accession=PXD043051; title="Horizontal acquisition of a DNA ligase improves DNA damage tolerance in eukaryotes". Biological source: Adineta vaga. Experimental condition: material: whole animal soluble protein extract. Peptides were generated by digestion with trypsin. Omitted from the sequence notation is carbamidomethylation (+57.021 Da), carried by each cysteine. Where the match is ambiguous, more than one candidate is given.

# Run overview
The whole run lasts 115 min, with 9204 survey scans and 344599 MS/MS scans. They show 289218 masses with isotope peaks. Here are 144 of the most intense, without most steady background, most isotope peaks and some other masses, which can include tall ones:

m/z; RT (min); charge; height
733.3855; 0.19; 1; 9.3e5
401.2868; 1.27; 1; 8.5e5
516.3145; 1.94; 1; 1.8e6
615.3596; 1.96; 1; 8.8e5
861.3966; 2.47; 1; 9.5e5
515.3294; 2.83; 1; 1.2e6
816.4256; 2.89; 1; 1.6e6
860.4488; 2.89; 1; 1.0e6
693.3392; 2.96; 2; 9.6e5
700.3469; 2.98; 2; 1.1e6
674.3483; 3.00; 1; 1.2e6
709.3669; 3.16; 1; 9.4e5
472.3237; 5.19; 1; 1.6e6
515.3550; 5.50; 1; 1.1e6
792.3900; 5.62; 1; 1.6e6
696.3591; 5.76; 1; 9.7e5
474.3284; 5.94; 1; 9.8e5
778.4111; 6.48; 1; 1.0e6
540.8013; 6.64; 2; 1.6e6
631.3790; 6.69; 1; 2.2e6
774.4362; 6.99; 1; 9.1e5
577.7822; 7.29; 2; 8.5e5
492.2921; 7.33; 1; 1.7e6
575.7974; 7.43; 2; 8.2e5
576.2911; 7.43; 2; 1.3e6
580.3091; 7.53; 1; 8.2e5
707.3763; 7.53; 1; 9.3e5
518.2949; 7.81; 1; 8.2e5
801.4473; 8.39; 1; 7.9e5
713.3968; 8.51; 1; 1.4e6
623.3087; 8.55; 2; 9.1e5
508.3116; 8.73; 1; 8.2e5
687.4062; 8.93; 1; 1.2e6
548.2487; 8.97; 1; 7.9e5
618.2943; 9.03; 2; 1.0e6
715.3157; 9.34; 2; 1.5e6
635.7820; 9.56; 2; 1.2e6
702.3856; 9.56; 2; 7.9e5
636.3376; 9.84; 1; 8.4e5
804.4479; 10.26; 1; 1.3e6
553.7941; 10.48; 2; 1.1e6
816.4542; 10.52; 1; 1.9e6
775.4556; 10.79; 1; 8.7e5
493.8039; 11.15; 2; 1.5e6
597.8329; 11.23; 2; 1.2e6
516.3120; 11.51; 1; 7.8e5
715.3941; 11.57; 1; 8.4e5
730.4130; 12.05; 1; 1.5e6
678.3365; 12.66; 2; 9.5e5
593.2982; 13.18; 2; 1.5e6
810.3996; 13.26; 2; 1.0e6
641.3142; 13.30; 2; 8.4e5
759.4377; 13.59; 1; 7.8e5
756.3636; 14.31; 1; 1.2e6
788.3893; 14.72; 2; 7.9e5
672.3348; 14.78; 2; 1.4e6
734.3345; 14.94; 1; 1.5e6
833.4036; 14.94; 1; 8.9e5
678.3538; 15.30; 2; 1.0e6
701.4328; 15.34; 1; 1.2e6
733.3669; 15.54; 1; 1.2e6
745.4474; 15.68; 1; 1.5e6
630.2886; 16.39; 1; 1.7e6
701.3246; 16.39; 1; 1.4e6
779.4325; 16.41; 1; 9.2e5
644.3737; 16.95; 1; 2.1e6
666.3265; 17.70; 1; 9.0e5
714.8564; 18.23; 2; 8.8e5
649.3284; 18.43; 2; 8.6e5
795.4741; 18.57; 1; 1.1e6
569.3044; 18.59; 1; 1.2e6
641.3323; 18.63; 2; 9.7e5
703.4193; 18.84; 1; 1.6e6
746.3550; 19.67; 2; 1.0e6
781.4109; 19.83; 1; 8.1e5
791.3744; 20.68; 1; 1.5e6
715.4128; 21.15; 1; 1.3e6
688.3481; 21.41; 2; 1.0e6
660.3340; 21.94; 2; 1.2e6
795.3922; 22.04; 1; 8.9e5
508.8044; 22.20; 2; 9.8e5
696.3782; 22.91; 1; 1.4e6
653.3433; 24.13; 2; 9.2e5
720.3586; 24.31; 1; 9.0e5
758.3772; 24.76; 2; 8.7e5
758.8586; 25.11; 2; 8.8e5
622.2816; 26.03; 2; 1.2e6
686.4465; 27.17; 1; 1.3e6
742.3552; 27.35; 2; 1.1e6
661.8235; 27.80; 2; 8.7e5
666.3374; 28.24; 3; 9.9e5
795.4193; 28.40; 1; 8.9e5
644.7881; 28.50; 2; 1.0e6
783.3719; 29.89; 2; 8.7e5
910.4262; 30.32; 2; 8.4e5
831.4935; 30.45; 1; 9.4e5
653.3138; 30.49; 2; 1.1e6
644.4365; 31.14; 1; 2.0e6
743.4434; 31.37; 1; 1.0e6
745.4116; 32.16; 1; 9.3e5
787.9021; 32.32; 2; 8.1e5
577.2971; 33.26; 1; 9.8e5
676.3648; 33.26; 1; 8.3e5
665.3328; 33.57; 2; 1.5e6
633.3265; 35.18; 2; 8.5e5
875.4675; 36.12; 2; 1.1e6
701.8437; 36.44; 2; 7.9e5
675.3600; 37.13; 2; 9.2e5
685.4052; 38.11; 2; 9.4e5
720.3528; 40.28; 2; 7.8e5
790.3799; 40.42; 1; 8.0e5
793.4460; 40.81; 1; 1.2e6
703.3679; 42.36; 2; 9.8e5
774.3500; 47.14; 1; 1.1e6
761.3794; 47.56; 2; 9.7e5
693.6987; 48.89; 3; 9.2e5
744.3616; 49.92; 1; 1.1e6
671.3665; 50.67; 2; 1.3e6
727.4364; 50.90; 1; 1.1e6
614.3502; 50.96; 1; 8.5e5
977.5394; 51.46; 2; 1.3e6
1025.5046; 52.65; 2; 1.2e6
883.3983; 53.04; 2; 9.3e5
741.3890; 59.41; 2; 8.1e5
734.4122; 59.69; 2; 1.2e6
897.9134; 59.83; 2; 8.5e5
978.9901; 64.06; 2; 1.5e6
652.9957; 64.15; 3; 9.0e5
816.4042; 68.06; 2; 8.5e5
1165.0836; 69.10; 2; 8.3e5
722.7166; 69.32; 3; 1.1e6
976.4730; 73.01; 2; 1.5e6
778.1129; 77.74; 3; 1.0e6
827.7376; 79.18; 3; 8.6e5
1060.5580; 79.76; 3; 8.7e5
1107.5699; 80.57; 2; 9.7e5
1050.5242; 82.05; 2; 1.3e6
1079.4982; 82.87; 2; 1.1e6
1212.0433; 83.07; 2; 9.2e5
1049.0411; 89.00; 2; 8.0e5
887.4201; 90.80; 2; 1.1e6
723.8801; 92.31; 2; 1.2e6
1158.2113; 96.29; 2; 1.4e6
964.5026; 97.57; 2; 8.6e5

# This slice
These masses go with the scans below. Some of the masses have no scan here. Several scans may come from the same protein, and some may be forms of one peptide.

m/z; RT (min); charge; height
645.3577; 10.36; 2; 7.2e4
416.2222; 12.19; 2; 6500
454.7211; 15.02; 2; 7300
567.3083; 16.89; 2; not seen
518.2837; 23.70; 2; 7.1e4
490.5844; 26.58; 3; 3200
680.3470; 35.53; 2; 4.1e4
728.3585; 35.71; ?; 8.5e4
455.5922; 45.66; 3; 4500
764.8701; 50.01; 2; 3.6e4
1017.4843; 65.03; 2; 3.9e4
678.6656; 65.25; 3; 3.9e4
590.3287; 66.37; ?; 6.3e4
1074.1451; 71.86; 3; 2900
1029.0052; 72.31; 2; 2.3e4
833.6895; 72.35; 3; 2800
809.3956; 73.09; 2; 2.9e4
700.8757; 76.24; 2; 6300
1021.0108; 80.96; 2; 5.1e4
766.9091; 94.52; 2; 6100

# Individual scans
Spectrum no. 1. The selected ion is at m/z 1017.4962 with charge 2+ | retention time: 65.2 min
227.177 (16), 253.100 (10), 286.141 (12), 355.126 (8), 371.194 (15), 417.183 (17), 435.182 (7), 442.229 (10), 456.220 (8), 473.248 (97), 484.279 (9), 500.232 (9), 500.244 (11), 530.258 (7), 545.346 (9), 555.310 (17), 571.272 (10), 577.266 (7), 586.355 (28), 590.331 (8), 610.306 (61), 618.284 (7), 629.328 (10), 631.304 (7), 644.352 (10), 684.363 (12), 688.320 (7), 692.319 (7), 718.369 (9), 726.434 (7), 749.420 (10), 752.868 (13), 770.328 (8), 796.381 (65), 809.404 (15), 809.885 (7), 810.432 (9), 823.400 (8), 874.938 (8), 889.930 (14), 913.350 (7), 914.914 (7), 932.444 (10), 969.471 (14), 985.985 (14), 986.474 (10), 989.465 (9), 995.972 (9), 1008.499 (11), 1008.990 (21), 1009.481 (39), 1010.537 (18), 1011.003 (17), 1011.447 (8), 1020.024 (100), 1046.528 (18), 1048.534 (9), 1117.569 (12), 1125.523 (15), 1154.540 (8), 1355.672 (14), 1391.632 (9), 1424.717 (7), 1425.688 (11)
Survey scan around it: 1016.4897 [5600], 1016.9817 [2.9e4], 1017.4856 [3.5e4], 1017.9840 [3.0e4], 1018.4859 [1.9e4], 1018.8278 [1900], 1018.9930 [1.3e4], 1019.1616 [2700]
Rank 1: GLDMLINCAHIWHPSNR
How sure: secure
Runners-up: n/a
Fragment ions: b3 (286.141); b4 (417.183); y4-17 (456.220); y4 (473.248); b5 (530.258); y5 (610.306); y12^2 (752.868); y6 (796.381); y13^2 (809.404); y14^2 (874.938); y15^2 (932.444); precursor-18^2 (1008.499); precursor-17^2 (1008.990); y8 (1046.528); y9 (1117.569); b10 (1125.523); y11 (1391.632)

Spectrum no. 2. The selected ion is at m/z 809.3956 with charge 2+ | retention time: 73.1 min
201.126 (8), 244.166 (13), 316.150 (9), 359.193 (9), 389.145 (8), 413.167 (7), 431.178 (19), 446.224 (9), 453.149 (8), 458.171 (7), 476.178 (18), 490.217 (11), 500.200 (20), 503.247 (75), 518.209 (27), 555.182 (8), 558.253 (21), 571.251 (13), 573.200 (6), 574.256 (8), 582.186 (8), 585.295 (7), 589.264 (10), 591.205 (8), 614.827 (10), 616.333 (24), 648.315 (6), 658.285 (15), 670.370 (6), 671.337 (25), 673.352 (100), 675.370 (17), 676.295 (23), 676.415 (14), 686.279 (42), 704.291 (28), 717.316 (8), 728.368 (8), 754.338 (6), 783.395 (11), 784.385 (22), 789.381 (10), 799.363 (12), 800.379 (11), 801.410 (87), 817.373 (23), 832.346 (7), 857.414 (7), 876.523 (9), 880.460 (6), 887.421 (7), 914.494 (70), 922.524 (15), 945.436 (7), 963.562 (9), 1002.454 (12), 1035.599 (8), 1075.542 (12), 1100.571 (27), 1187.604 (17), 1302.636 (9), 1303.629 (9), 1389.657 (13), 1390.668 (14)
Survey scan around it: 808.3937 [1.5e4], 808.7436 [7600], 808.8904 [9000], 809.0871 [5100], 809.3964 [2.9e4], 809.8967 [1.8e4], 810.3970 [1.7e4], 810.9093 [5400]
Rank 1: DISDSWLQGIGSDPK
How sure: secure
Runners-up: n/a
Fragment ions: a2 (201.126); y2 (244.166); b3 (316.150); y3 (359.193); int(DSW) (389.145); b4-18 (413.167); b4 (431.178); y4 (446.224); int(SDSW) (476.178); a5 (490.217); b5-18 (500.200); y5 (503.247); b5 (518.209); y6 (616.333); y7 (673.352); a6 (676.295); b6-18 (686.279); b6 (704.291); y8-18 (783.395); y8-17 (784.385); a7 (789.381); b7-18 (799.363); precursor-18^2 (800.379); y8 (801.410); b7 (817.373); y9 (914.494); b8 (945.436); b9 (1002.454); y10 (1100.571); y11 (1187.604); y12 (1302.636); y12 isotope (1303.629); y13 (1389.657); y13 isotope (1390.668)

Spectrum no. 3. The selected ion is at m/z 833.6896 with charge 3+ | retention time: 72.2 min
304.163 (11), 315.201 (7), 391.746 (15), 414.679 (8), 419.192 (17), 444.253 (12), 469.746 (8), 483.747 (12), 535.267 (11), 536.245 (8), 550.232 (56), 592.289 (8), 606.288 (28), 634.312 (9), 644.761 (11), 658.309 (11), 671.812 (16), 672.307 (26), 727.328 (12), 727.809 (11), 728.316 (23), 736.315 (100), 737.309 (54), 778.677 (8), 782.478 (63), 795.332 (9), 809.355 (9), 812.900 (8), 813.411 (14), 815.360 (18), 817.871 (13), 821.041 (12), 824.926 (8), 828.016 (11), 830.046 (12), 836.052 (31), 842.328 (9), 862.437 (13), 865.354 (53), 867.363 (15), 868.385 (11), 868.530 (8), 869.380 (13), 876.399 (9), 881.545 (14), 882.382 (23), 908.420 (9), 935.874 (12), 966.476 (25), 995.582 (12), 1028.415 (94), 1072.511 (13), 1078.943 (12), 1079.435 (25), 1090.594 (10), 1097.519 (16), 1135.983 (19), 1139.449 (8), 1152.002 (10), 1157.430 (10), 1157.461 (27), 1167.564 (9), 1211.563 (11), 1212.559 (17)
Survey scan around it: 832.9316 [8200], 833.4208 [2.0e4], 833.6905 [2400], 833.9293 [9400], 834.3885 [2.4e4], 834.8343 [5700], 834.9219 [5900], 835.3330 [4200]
Rank 1: TGAITWHAGAMNMQ[Deamidated]YEWMDER
How sure: secure
Runners-up: n/a
Fragment ions: y2 (304.163); y3 (419.192); b5 (444.253); b10^2 (483.747); y4 (550.232); b12^2 (606.288); y9^2 (644.761); b13^2 (671.812); b14-18^2 (727.328); b14-17^2 (727.809); y5 (736.315); b15-17^2 (809.355); b15^2 (817.871); precursor-17^3 (828.016); y6 (865.354); b16^2 (882.382); b10 (966.476); y7 (1028.415); y17^2 (1078.943); y17^2 isotope (1079.435); b11 (1097.519); y8-18 (1139.449); y8 (1157.461); b12 (1211.563)

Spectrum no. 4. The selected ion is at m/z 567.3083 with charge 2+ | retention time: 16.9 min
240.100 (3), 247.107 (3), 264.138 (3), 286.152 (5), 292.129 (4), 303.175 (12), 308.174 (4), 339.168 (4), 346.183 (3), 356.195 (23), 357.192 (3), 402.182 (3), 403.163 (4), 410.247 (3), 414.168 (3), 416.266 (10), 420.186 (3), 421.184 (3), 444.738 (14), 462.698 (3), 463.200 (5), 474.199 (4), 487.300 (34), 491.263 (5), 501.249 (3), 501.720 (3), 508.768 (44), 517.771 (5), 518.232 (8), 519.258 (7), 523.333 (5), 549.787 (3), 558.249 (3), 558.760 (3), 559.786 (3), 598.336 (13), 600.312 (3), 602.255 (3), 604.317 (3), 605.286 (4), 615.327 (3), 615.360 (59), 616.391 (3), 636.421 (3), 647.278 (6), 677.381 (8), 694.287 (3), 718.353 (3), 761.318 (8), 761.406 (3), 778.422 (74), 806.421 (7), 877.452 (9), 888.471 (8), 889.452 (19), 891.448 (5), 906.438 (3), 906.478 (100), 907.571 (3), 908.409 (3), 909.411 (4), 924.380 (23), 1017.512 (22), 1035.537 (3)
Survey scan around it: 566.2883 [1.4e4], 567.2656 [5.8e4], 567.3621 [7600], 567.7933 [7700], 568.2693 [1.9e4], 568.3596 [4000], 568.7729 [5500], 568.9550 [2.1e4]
Rank 1: VQQYQALQR
How sure: secure
Runners-up: n/a
Fragment ions: y2-17 (286.152); int(QY) (292.129); y2 (303.175); b3-17 (339.168); b3 (356.195); y3 (416.266); int(QQY) (420.186); y4 (487.300); a4 (491.263); b4-18 (501.249); y8^2 (517.771); b4 (519.258); y5-17 (598.336); y5 (615.360); b6 (718.353); y6-17 (761.406); y6 (778.422); y7-17 (889.452); y7 (906.478); y8-17 (1017.512)

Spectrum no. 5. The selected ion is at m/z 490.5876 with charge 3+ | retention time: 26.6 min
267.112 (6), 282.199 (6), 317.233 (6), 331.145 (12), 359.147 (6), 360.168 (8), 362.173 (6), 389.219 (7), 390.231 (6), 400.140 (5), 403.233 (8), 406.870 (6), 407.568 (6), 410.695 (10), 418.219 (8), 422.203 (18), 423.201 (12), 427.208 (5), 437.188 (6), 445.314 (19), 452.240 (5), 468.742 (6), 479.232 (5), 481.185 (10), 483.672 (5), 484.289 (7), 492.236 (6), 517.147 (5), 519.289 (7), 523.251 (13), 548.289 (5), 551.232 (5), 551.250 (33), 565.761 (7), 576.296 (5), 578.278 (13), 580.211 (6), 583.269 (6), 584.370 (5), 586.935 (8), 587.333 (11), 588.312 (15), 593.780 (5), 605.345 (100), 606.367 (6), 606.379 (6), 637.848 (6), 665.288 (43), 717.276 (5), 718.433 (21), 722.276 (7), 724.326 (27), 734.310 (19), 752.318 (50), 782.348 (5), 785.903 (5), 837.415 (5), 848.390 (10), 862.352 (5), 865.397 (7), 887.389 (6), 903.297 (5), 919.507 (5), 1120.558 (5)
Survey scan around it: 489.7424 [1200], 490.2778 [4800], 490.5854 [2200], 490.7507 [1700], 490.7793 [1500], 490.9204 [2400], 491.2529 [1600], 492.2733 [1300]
Rank 1: QPVDE[Dehydrated]NSICGLKK
How sure: uncertain
Runners-up: QPVD[Dehydrated]ENSICGLKK - uncertain
The peaks do not settle the modification site.
Fragment ions (first sequence): int(ICG) (331.145); y7^2 (403.233); b4-18 (422.203); y4 (445.314); a5 (523.251); b5 (551.250); y5-17 (588.312); y5 (605.345); b6 (665.288); y6 (718.433); a7 (724.326); b7-18 (734.310); b7 (752.318); a8 (837.415); b8-17 (848.390); b8 (865.397); y8 (919.507)

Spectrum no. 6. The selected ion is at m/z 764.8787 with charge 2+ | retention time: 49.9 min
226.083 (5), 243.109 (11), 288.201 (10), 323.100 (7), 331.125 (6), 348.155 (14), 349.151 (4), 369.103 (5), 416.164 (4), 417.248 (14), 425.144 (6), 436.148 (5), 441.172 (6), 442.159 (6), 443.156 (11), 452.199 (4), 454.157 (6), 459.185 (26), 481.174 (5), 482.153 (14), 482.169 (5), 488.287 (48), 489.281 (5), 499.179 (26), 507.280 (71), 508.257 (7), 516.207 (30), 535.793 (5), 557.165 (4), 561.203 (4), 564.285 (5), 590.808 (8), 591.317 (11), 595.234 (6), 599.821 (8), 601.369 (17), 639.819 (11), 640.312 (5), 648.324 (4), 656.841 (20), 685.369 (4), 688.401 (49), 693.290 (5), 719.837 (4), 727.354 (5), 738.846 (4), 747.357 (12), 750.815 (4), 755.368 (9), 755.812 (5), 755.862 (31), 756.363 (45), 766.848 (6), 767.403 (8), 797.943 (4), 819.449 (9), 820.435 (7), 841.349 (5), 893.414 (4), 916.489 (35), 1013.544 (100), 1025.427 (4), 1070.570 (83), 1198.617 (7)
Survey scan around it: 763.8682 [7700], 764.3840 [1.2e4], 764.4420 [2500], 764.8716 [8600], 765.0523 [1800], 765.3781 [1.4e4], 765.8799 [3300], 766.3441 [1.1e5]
Rank 1: TDNQGPPMSIAEIR
How sure: secure
Runners-up: n/a
Fragment ions: int(NQ) (243.109); y2 (288.201); b3 (331.125); y3 (417.248); b4-18 (441.172); b4-17 (442.159); b4 (459.185); y4 (488.287); b5-17 (499.179); y9^2 (507.280); b5 (516.207); y10^2 (535.793); y11-18^2 (590.808); y11^2 (599.821); y5 (601.369); y12-17^2 (648.324); y12^2 (656.841); y6 (688.401); b7-17 (693.290); precursor-18^2 (755.862); precursor-17^2 (756.363); y7 (819.449); b8 (841.349); y8 (916.489); y9 (1013.544); y10 (1070.570); y11 (1198.617)

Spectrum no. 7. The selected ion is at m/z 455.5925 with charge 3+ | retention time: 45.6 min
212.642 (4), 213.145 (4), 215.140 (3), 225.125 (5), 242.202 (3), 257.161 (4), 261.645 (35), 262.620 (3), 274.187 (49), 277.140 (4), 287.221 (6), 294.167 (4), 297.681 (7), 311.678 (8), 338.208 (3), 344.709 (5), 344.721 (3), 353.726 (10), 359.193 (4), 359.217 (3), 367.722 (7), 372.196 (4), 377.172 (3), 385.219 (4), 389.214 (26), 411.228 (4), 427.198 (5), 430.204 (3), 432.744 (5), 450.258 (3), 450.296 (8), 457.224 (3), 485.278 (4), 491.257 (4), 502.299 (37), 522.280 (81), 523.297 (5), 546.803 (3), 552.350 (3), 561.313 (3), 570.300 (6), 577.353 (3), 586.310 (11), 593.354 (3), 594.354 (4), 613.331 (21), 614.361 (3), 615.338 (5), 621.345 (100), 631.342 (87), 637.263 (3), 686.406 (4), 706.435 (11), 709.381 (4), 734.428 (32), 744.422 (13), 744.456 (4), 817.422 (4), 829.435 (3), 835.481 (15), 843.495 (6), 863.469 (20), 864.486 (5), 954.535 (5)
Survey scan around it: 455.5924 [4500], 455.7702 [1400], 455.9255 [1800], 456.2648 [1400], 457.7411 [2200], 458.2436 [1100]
Rank 1: HRLDVLELDVR
How sure: secure
Runners-up: n/a
Fragment ions: y2-17 (257.161); b4^2 (261.645); y2 (274.187); b2-17 (277.140); b2 (294.167); b6^2 (367.722); int(RLD) (385.219); y3 (389.214); y4-17 (485.278); y4 (502.299); b4 (522.280); a5 (593.354); y5-18 (613.331); y10^2 (614.361); b5 (621.345); y5 (631.342); a6 (706.435); b6 (734.428); y6 (744.422); a7 (835.481); y7 (843.495); b7 (863.469)

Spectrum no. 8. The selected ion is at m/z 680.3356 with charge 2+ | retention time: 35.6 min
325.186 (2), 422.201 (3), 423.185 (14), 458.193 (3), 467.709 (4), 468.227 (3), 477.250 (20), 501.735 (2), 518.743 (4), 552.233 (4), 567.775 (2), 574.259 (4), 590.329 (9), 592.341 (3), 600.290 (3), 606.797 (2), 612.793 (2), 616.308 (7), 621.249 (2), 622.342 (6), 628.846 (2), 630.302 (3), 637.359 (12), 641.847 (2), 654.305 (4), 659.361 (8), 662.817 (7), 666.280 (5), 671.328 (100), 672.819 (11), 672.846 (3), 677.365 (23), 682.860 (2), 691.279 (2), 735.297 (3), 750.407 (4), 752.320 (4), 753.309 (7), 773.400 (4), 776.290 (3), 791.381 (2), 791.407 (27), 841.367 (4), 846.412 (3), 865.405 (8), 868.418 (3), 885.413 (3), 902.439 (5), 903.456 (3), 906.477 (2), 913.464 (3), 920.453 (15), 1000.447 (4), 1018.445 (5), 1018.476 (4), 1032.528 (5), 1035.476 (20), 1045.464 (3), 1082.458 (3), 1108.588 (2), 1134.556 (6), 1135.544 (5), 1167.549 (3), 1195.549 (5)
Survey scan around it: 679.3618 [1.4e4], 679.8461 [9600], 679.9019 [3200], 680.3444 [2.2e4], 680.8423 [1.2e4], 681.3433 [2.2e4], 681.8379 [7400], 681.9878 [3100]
Rank 1: QPVDENSICGLK
How sure: secure
Runners-up: n/a
Fragment ions: b3 (325.186); b4-18 (422.201); b4-17 (423.185); y4 (477.250); b5-17 (552.233); y10^2 (567.775); y5 (590.329); y11^2 (616.308); y6-18 (659.361); b6-17 (666.280); precursor-18^2 (671.328); y6 (677.365); b7-18 (752.320); b7-17 (753.309); y7-18 (773.400); y7 (791.407); b8-18 (865.405); y8-18 (902.439); y8 (920.453); y9-17 (1018.445); y9 (1035.476); b10-18 (1082.458); y10 (1134.556); b11-18 (1195.549)

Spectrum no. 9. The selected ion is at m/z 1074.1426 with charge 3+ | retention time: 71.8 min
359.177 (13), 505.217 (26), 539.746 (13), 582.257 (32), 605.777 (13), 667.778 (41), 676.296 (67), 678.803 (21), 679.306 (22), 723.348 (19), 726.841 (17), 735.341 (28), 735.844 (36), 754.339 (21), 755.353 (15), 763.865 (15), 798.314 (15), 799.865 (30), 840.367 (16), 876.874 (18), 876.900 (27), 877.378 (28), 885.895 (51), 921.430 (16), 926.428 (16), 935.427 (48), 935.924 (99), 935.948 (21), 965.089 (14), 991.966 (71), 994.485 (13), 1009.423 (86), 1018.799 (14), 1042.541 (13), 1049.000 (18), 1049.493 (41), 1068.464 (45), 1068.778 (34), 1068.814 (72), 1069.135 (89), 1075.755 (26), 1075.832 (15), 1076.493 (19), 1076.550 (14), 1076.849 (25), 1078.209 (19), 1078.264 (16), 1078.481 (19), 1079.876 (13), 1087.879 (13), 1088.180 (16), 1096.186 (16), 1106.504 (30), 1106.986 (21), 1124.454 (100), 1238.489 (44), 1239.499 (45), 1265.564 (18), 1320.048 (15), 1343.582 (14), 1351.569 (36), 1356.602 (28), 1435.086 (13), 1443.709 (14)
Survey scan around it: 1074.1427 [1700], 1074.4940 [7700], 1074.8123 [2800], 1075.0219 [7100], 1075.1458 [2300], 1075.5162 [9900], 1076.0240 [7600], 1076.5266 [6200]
Rank 1: no reliable match

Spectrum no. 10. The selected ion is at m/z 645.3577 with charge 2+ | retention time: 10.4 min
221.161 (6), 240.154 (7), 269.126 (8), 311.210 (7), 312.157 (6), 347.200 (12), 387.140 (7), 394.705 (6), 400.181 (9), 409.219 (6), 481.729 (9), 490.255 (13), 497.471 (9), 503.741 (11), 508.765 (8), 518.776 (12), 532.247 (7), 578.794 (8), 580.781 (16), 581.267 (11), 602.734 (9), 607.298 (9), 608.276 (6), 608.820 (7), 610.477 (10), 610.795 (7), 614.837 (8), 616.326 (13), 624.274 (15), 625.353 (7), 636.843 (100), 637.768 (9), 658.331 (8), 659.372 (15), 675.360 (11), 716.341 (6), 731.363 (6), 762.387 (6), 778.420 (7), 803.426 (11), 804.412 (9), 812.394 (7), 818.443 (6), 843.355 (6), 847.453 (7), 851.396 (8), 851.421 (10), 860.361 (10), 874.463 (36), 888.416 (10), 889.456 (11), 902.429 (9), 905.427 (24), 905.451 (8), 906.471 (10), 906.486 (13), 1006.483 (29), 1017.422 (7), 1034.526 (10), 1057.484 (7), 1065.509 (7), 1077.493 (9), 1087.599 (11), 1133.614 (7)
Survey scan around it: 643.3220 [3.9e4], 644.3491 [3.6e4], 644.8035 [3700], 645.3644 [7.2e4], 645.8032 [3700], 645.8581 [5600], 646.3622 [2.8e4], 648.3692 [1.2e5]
Against scan 4, this peptide measures about 156.10 Da heavier. Shared peaks include scan 4's y6 and y7. Moved by the same mass: that scan's b4 to 675.360 (b5 here), b6 to 874.463 (b7 here).
Rank 1: RVQQYQALQR
How sure: secure
Runners-up: n/a
Fragment ions: precursor-17^2 (636.843); b5-17 (658.331); b5 (675.360); y6 (778.420); b6 (803.426); b7 (874.463); y7-17 (889.456); y7 (906.486); y8 (1034.526); y9 (1133.614)

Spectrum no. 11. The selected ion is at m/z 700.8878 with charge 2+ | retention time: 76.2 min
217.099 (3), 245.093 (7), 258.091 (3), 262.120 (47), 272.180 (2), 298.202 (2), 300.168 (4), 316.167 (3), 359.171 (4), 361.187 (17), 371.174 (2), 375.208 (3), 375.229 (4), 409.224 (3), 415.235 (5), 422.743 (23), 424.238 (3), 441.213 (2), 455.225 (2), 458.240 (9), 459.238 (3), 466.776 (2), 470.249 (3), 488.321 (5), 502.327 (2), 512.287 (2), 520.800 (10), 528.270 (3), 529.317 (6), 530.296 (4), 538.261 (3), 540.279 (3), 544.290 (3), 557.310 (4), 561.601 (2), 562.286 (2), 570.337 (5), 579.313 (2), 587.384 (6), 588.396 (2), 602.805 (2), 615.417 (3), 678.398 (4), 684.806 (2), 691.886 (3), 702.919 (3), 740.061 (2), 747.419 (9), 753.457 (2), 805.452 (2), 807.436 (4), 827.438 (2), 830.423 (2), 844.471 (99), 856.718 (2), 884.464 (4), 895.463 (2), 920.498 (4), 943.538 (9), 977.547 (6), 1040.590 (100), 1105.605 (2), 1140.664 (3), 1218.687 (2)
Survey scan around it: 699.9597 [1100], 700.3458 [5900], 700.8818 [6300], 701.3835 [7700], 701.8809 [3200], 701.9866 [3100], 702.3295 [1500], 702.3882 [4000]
Rank 1: FNVPVPCVISVR[Methyl]
How sure: probable
Runners-up: n/a
Fragment ions: b2-17 (245.093); int(PC) (258.091); b2 (262.120); b3 (361.187); y3 (375.229); y7^2 (422.743); b4-17 (441.213); b4 (458.240); y4 (488.321); y9-17^2 (512.287); y9^2 (520.800); a5 (529.317); b5-17 (540.279); b5 (557.310); y10^2 (570.337); y5 (587.384); precursor-18^2 (691.886); y6 (747.419); y7-17 (827.438); y7 (844.471); b8-18 (895.463); y8 (943.538); y9 (1040.590)

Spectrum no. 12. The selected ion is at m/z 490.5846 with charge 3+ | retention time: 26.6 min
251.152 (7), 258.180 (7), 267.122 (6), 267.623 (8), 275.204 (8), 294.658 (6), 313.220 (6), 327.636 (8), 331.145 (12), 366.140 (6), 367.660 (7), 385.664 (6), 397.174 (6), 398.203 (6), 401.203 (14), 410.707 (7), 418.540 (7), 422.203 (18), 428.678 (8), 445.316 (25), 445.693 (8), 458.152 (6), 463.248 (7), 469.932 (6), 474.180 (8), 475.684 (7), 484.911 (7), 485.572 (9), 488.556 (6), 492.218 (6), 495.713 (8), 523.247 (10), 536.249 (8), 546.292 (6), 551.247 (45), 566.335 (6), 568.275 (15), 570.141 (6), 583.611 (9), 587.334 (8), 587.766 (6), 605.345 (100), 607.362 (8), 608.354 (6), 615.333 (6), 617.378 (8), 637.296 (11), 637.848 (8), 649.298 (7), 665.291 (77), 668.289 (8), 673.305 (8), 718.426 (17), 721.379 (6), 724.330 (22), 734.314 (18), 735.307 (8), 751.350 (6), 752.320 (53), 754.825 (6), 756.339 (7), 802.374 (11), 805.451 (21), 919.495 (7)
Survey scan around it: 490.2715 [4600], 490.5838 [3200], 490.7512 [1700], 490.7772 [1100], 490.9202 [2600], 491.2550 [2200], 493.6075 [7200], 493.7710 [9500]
Rank 1: QPVDE[Dehydrated]NSICGLKK
How sure: uncertain
Runners-up: QPVD[Dehydrated]ENSICGLKK - uncertain
The peaks do not settle the modification site.
Fragment ions (first sequence): y2-17 (258.180); y2 (275.204); y5-17^2 (294.658); int(ICG) (331.145); b4-18 (422.203); y4 (445.316); precursor-17^3 (484.911); a5 (523.247); b5 (551.247); y5 (605.345); a6 (637.296); b6 (665.291); y6 (718.426); a7 (724.330); b7-18 (734.314); b7-17 (735.307); b7 (752.320); y7 (805.451); y8 (919.495)

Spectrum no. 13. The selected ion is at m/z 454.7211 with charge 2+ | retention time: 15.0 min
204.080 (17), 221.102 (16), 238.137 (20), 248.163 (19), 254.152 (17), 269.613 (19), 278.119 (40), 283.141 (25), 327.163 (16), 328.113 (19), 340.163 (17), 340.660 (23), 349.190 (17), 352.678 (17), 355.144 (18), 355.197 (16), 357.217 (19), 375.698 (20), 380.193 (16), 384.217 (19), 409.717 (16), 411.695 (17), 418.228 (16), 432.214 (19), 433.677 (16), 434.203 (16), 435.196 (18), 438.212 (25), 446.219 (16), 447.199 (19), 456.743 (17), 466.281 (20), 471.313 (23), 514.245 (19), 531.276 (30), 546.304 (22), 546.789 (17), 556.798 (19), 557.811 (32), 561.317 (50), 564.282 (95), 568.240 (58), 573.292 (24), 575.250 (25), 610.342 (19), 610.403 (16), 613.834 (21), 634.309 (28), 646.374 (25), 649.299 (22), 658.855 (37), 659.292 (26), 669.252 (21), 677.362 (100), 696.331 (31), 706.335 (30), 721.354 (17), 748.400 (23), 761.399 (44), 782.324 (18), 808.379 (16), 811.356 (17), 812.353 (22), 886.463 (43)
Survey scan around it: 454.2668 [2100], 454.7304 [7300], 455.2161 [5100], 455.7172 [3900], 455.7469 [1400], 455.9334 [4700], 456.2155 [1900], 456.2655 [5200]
Rank 1: CALNMATK
How sure: probable
Runners-up: n/a
Fragment ions: a2 (204.080); y2 (248.163); y5 (564.282); y6 (677.362); y7 (748.400)

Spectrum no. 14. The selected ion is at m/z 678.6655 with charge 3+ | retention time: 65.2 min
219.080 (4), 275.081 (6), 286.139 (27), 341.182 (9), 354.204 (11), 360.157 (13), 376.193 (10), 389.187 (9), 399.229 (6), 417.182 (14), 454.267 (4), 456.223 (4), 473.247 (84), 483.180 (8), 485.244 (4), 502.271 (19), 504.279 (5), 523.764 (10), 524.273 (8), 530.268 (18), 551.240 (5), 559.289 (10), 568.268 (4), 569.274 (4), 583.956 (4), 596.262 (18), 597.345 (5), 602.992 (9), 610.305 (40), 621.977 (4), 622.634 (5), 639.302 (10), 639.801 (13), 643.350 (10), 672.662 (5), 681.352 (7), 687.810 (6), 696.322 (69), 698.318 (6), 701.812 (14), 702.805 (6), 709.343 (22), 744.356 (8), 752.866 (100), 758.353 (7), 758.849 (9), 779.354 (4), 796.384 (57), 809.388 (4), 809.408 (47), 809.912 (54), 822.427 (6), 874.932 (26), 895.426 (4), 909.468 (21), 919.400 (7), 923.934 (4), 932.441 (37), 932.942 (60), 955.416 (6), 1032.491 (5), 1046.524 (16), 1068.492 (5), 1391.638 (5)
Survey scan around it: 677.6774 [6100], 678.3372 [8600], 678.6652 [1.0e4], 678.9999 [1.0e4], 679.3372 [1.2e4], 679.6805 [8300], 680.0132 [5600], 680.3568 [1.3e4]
Same neutral mass as scan 1, in a different charge state and at about the same time. Shared peaks include scan 1's y5, y6, y8, y11, y12^2, y13^2, y14^2 and y15^2.
Rank 1: GLDMLINCAHIWHPSNR
How sure: secure
Runners-up: n/a
Fragment ions: int(NC) (275.081); b3 (286.139); int(LDM) (360.157); y3 (376.193); a4 (389.187); b4 (417.182); y4-17 (456.223); y4 (473.247); int(NCAH) (483.180); a5 (502.271); y8^2 (523.764); b5 (530.268); y9^2 (559.289); y5 (610.305); y10^2 (639.302); y10^2 isotope (639.801); b6 (643.350); precursor-18^3 (672.662); y11-17^2 (687.810); y11^2 (696.322); y12-17^2 (744.356); y12^2 (752.866); y6-17 (779.354); y6 (796.384); y13^2 (809.408); y13^2 isotope (809.912); y14^2 (874.932); y7 (909.468); y15-17^2 (923.934); y15^2 (932.441); y15^2 isotope (932.942); y8 (1046.524); y11 (1391.638)

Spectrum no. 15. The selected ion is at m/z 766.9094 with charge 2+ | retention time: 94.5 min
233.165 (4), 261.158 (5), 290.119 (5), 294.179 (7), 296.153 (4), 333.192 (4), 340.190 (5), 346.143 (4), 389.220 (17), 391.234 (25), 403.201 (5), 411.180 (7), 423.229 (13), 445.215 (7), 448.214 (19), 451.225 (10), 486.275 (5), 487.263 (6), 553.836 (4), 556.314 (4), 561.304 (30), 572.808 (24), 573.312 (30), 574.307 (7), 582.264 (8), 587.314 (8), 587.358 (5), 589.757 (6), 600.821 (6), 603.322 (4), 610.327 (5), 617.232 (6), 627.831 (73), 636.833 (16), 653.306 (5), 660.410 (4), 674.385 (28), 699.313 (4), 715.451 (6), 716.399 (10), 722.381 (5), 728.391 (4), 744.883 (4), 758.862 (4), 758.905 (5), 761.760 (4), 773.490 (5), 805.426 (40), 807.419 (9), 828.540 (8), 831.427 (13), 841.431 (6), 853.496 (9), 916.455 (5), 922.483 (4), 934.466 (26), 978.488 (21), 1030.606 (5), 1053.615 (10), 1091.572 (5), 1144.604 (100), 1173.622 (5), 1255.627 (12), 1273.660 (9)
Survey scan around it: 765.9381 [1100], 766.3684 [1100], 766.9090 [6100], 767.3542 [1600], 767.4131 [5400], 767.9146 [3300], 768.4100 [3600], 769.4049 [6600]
Rank 1: FIQPLEMLLDASR
How sure: secure
Runners-up: n/a
Fragment ions: a2 (233.165); b2 (261.158); y3 (333.192); int(PLE) (340.190); b3 (389.220); y4 (448.214); b4 (486.275); int(LEML) (487.263); y5 (561.304); y10^2 (572.808); y10^2 isotope (573.312); y11-18^2 (627.831); y11^2 (636.833); y6 (674.385); b6 (728.391); y7 (805.426); b7-18 (841.431); y8-18 (916.455); y8 (934.466); y10 (1144.604); y11-17 (1255.627)

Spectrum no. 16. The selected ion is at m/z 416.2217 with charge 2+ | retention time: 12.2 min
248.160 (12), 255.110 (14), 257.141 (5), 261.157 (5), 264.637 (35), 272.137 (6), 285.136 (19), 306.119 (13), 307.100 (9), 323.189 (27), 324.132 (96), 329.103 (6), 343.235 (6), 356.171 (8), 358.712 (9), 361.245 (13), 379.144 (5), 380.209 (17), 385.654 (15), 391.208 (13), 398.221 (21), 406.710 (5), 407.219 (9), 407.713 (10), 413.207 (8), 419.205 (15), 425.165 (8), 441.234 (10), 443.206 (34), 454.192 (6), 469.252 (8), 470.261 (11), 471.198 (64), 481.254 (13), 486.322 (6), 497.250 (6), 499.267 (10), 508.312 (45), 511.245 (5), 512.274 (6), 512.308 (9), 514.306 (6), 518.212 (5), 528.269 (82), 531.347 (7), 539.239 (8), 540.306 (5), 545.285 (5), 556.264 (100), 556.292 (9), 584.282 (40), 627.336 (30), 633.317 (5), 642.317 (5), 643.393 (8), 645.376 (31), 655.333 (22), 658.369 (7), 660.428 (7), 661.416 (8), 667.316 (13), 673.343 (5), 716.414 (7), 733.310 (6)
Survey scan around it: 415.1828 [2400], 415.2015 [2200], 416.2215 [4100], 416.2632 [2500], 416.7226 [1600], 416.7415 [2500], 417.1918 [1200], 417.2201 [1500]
Rank 1: DAHFLTK
How sure: secure
Runners-up: n/a
Fragment ions: y2 (248.160); b3-18 (306.119); y5^2 (323.189); b3 (324.132); y3-18 (343.235); int(AHF) (356.171); y6^2 (358.712); y3 (361.245); int(HFL) (398.221); precursor-18^2 (407.219); precursor-17^2 (407.713); a4 (443.206); b4 (471.198); int(HFLT) (499.267); y4 (508.312); a5 (556.292); b5 (584.282); y5 (645.376); b6-18 (667.316); y6 (716.414)

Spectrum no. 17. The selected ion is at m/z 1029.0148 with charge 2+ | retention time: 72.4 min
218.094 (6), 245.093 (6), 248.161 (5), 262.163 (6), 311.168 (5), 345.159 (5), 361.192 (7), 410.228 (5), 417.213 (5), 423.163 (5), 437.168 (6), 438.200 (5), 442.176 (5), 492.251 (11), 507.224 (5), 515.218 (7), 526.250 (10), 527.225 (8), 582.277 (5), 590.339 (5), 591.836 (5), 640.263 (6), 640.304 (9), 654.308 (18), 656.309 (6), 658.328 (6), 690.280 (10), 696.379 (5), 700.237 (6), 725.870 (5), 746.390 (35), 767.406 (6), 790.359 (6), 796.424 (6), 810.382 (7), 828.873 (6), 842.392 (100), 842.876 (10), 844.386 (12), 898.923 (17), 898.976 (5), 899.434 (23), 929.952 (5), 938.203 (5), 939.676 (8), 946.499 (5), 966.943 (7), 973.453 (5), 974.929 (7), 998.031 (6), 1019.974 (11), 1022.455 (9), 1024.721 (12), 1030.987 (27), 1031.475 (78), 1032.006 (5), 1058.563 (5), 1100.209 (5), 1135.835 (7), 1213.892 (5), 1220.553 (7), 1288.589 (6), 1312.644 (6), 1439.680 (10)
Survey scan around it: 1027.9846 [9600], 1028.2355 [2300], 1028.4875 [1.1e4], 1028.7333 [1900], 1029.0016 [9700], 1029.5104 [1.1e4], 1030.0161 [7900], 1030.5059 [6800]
Rank 1: FLLPM[Oxidation]QPSCSLIQYDTK
How sure: secure
Runners-up: n/a
Fragment ions: y2 (248.161); y4 (526.250); y5 (654.308); y11^2 (656.309); b6 (746.390); y6 (767.406); y14^2 (842.392); y15^2 (898.923); y12 (1439.680)

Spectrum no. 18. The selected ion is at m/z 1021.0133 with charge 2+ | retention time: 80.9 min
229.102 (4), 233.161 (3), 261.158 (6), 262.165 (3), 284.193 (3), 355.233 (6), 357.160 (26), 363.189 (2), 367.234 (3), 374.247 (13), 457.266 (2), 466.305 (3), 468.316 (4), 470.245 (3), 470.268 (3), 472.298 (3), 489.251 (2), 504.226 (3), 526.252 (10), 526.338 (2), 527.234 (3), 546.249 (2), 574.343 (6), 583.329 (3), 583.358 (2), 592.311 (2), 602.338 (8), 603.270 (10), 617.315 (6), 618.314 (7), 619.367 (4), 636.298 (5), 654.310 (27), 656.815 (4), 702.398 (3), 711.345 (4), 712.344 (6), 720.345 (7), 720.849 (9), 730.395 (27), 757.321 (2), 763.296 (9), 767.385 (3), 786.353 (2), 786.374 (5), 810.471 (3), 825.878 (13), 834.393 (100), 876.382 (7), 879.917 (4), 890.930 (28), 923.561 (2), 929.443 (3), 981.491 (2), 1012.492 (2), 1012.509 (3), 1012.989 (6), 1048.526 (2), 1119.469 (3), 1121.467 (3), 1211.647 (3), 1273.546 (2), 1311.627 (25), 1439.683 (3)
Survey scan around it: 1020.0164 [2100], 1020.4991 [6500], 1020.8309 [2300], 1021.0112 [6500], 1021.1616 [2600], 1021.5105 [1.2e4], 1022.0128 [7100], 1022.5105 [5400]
Compared with scan 17, this peptide measures about 16.00 Da lighter. Recurring here: scan 17's y4, y5 and y12. Moved by the same mass, divided by the ion's charge: that scan's b6 to 730.395, y14^2 to 834.393, y15^2 to 890.930.
Rank 1: FLLPMQPSCSLIQYDTK
How sure: secure
Runners-up: n/a
Fragment ions: int(PM) (229.102); a2 (233.161); b2 (261.158); int(LIQ) (355.233); int(PMQ) (357.160); y3 (363.189); b3 (374.247); int(LPMQ) (470.245); y4 (526.252); a5 (574.343); b5 (602.338); y5-18 (636.298); y5 (654.310); a6 (702.398); y12-18^2 (711.345); y12^2 (720.345); y12^2 isotope (720.849); b6 (730.395); y6 (767.385); y14-17^2 (825.878); y14^2 (834.393); y15^2 (890.930); precursor-17^2 (1012.492); y11 (1311.627); y12 (1439.683)

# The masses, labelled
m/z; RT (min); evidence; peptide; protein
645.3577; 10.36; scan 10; RVQQYQALQR; Uncharacterized protein (A0A819G7L2)
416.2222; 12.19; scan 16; DAHFLTK; Sepiapterin reductase (A0A814H4J5)
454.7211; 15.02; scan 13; CALNMATK; Sepiapterin reductase (A0A814H4J5)
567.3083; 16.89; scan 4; VQQYQALQR; Uncharacterized protein (A0A819G7L2)
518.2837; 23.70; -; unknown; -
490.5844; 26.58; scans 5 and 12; QPVDE[Dehydrated]NSICGLKK (site uncertain); Sepiapterin reductase (A0A814H4J5)
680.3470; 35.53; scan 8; QPVDENSICGLK; Sepiapterin reductase (A0A814H4J5)
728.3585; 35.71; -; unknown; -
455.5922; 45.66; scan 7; HRLDVLELDVR; Sepiapterin reductase (A0A814H4J5)
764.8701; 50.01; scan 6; TDNQGPPMSIAEIR; Uncharacterized protein (A0A819G7L2)
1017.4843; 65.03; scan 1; GLDMLINCAHIWHPSNR; Sepiapterin reductase (A0A814H4J5)
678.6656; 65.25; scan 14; GLDMLINCAHIWHPSNR; Sepiapterin reductase (A0A814H4J5)
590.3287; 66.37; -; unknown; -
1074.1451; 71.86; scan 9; unknown; -
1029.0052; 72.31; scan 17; FLLPM[Oxidation]QPSCSLIQYDTK; Uncharacterized protein (A0A819G7L2)
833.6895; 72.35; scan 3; TGAITWHAGAMNMQ[Deamidated]YEWMDER; Uncharacterized protein (A0A819G7L2)
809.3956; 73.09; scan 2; DISDSWLQGIGSDPK; Uncharacterized protein (A0A819G7L2)
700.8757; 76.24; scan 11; FNVPVPCVISVR[Methyl]; Uncharacterized protein (A0A819G7L2)
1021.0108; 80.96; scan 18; FLLPMQPSCSLIQYDTK; Uncharacterized protein (A0A819G7L2)
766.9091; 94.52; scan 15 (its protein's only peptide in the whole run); FIQPLEMLLDASR; F-box domain proteins-like protein (B3G4J2) (rests on one peptide)

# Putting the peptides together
- Scans 1, 7, 8, 12, 13, 14 and 16: 6 peptides of Sepiapterin reductase (EDS130_LOCUS15065, A0A814H4J5, Adineta ricciae). These scans cover residues 57-67, 91-107, 188-195, 204-216 and 246-252 of its 284 residues. Scan 5 may belong here too.
- Scans 2, 3, 4, 6, 10, 11, 17 and 18: 7 peptides of Uncharacterized protein (IZO911_LOCUS38926, A0A819G7L2, Adineta steineri). These scans cover residues 219-239, 255-266, 365-378, 418-442 and 710-726 of its 835 residues.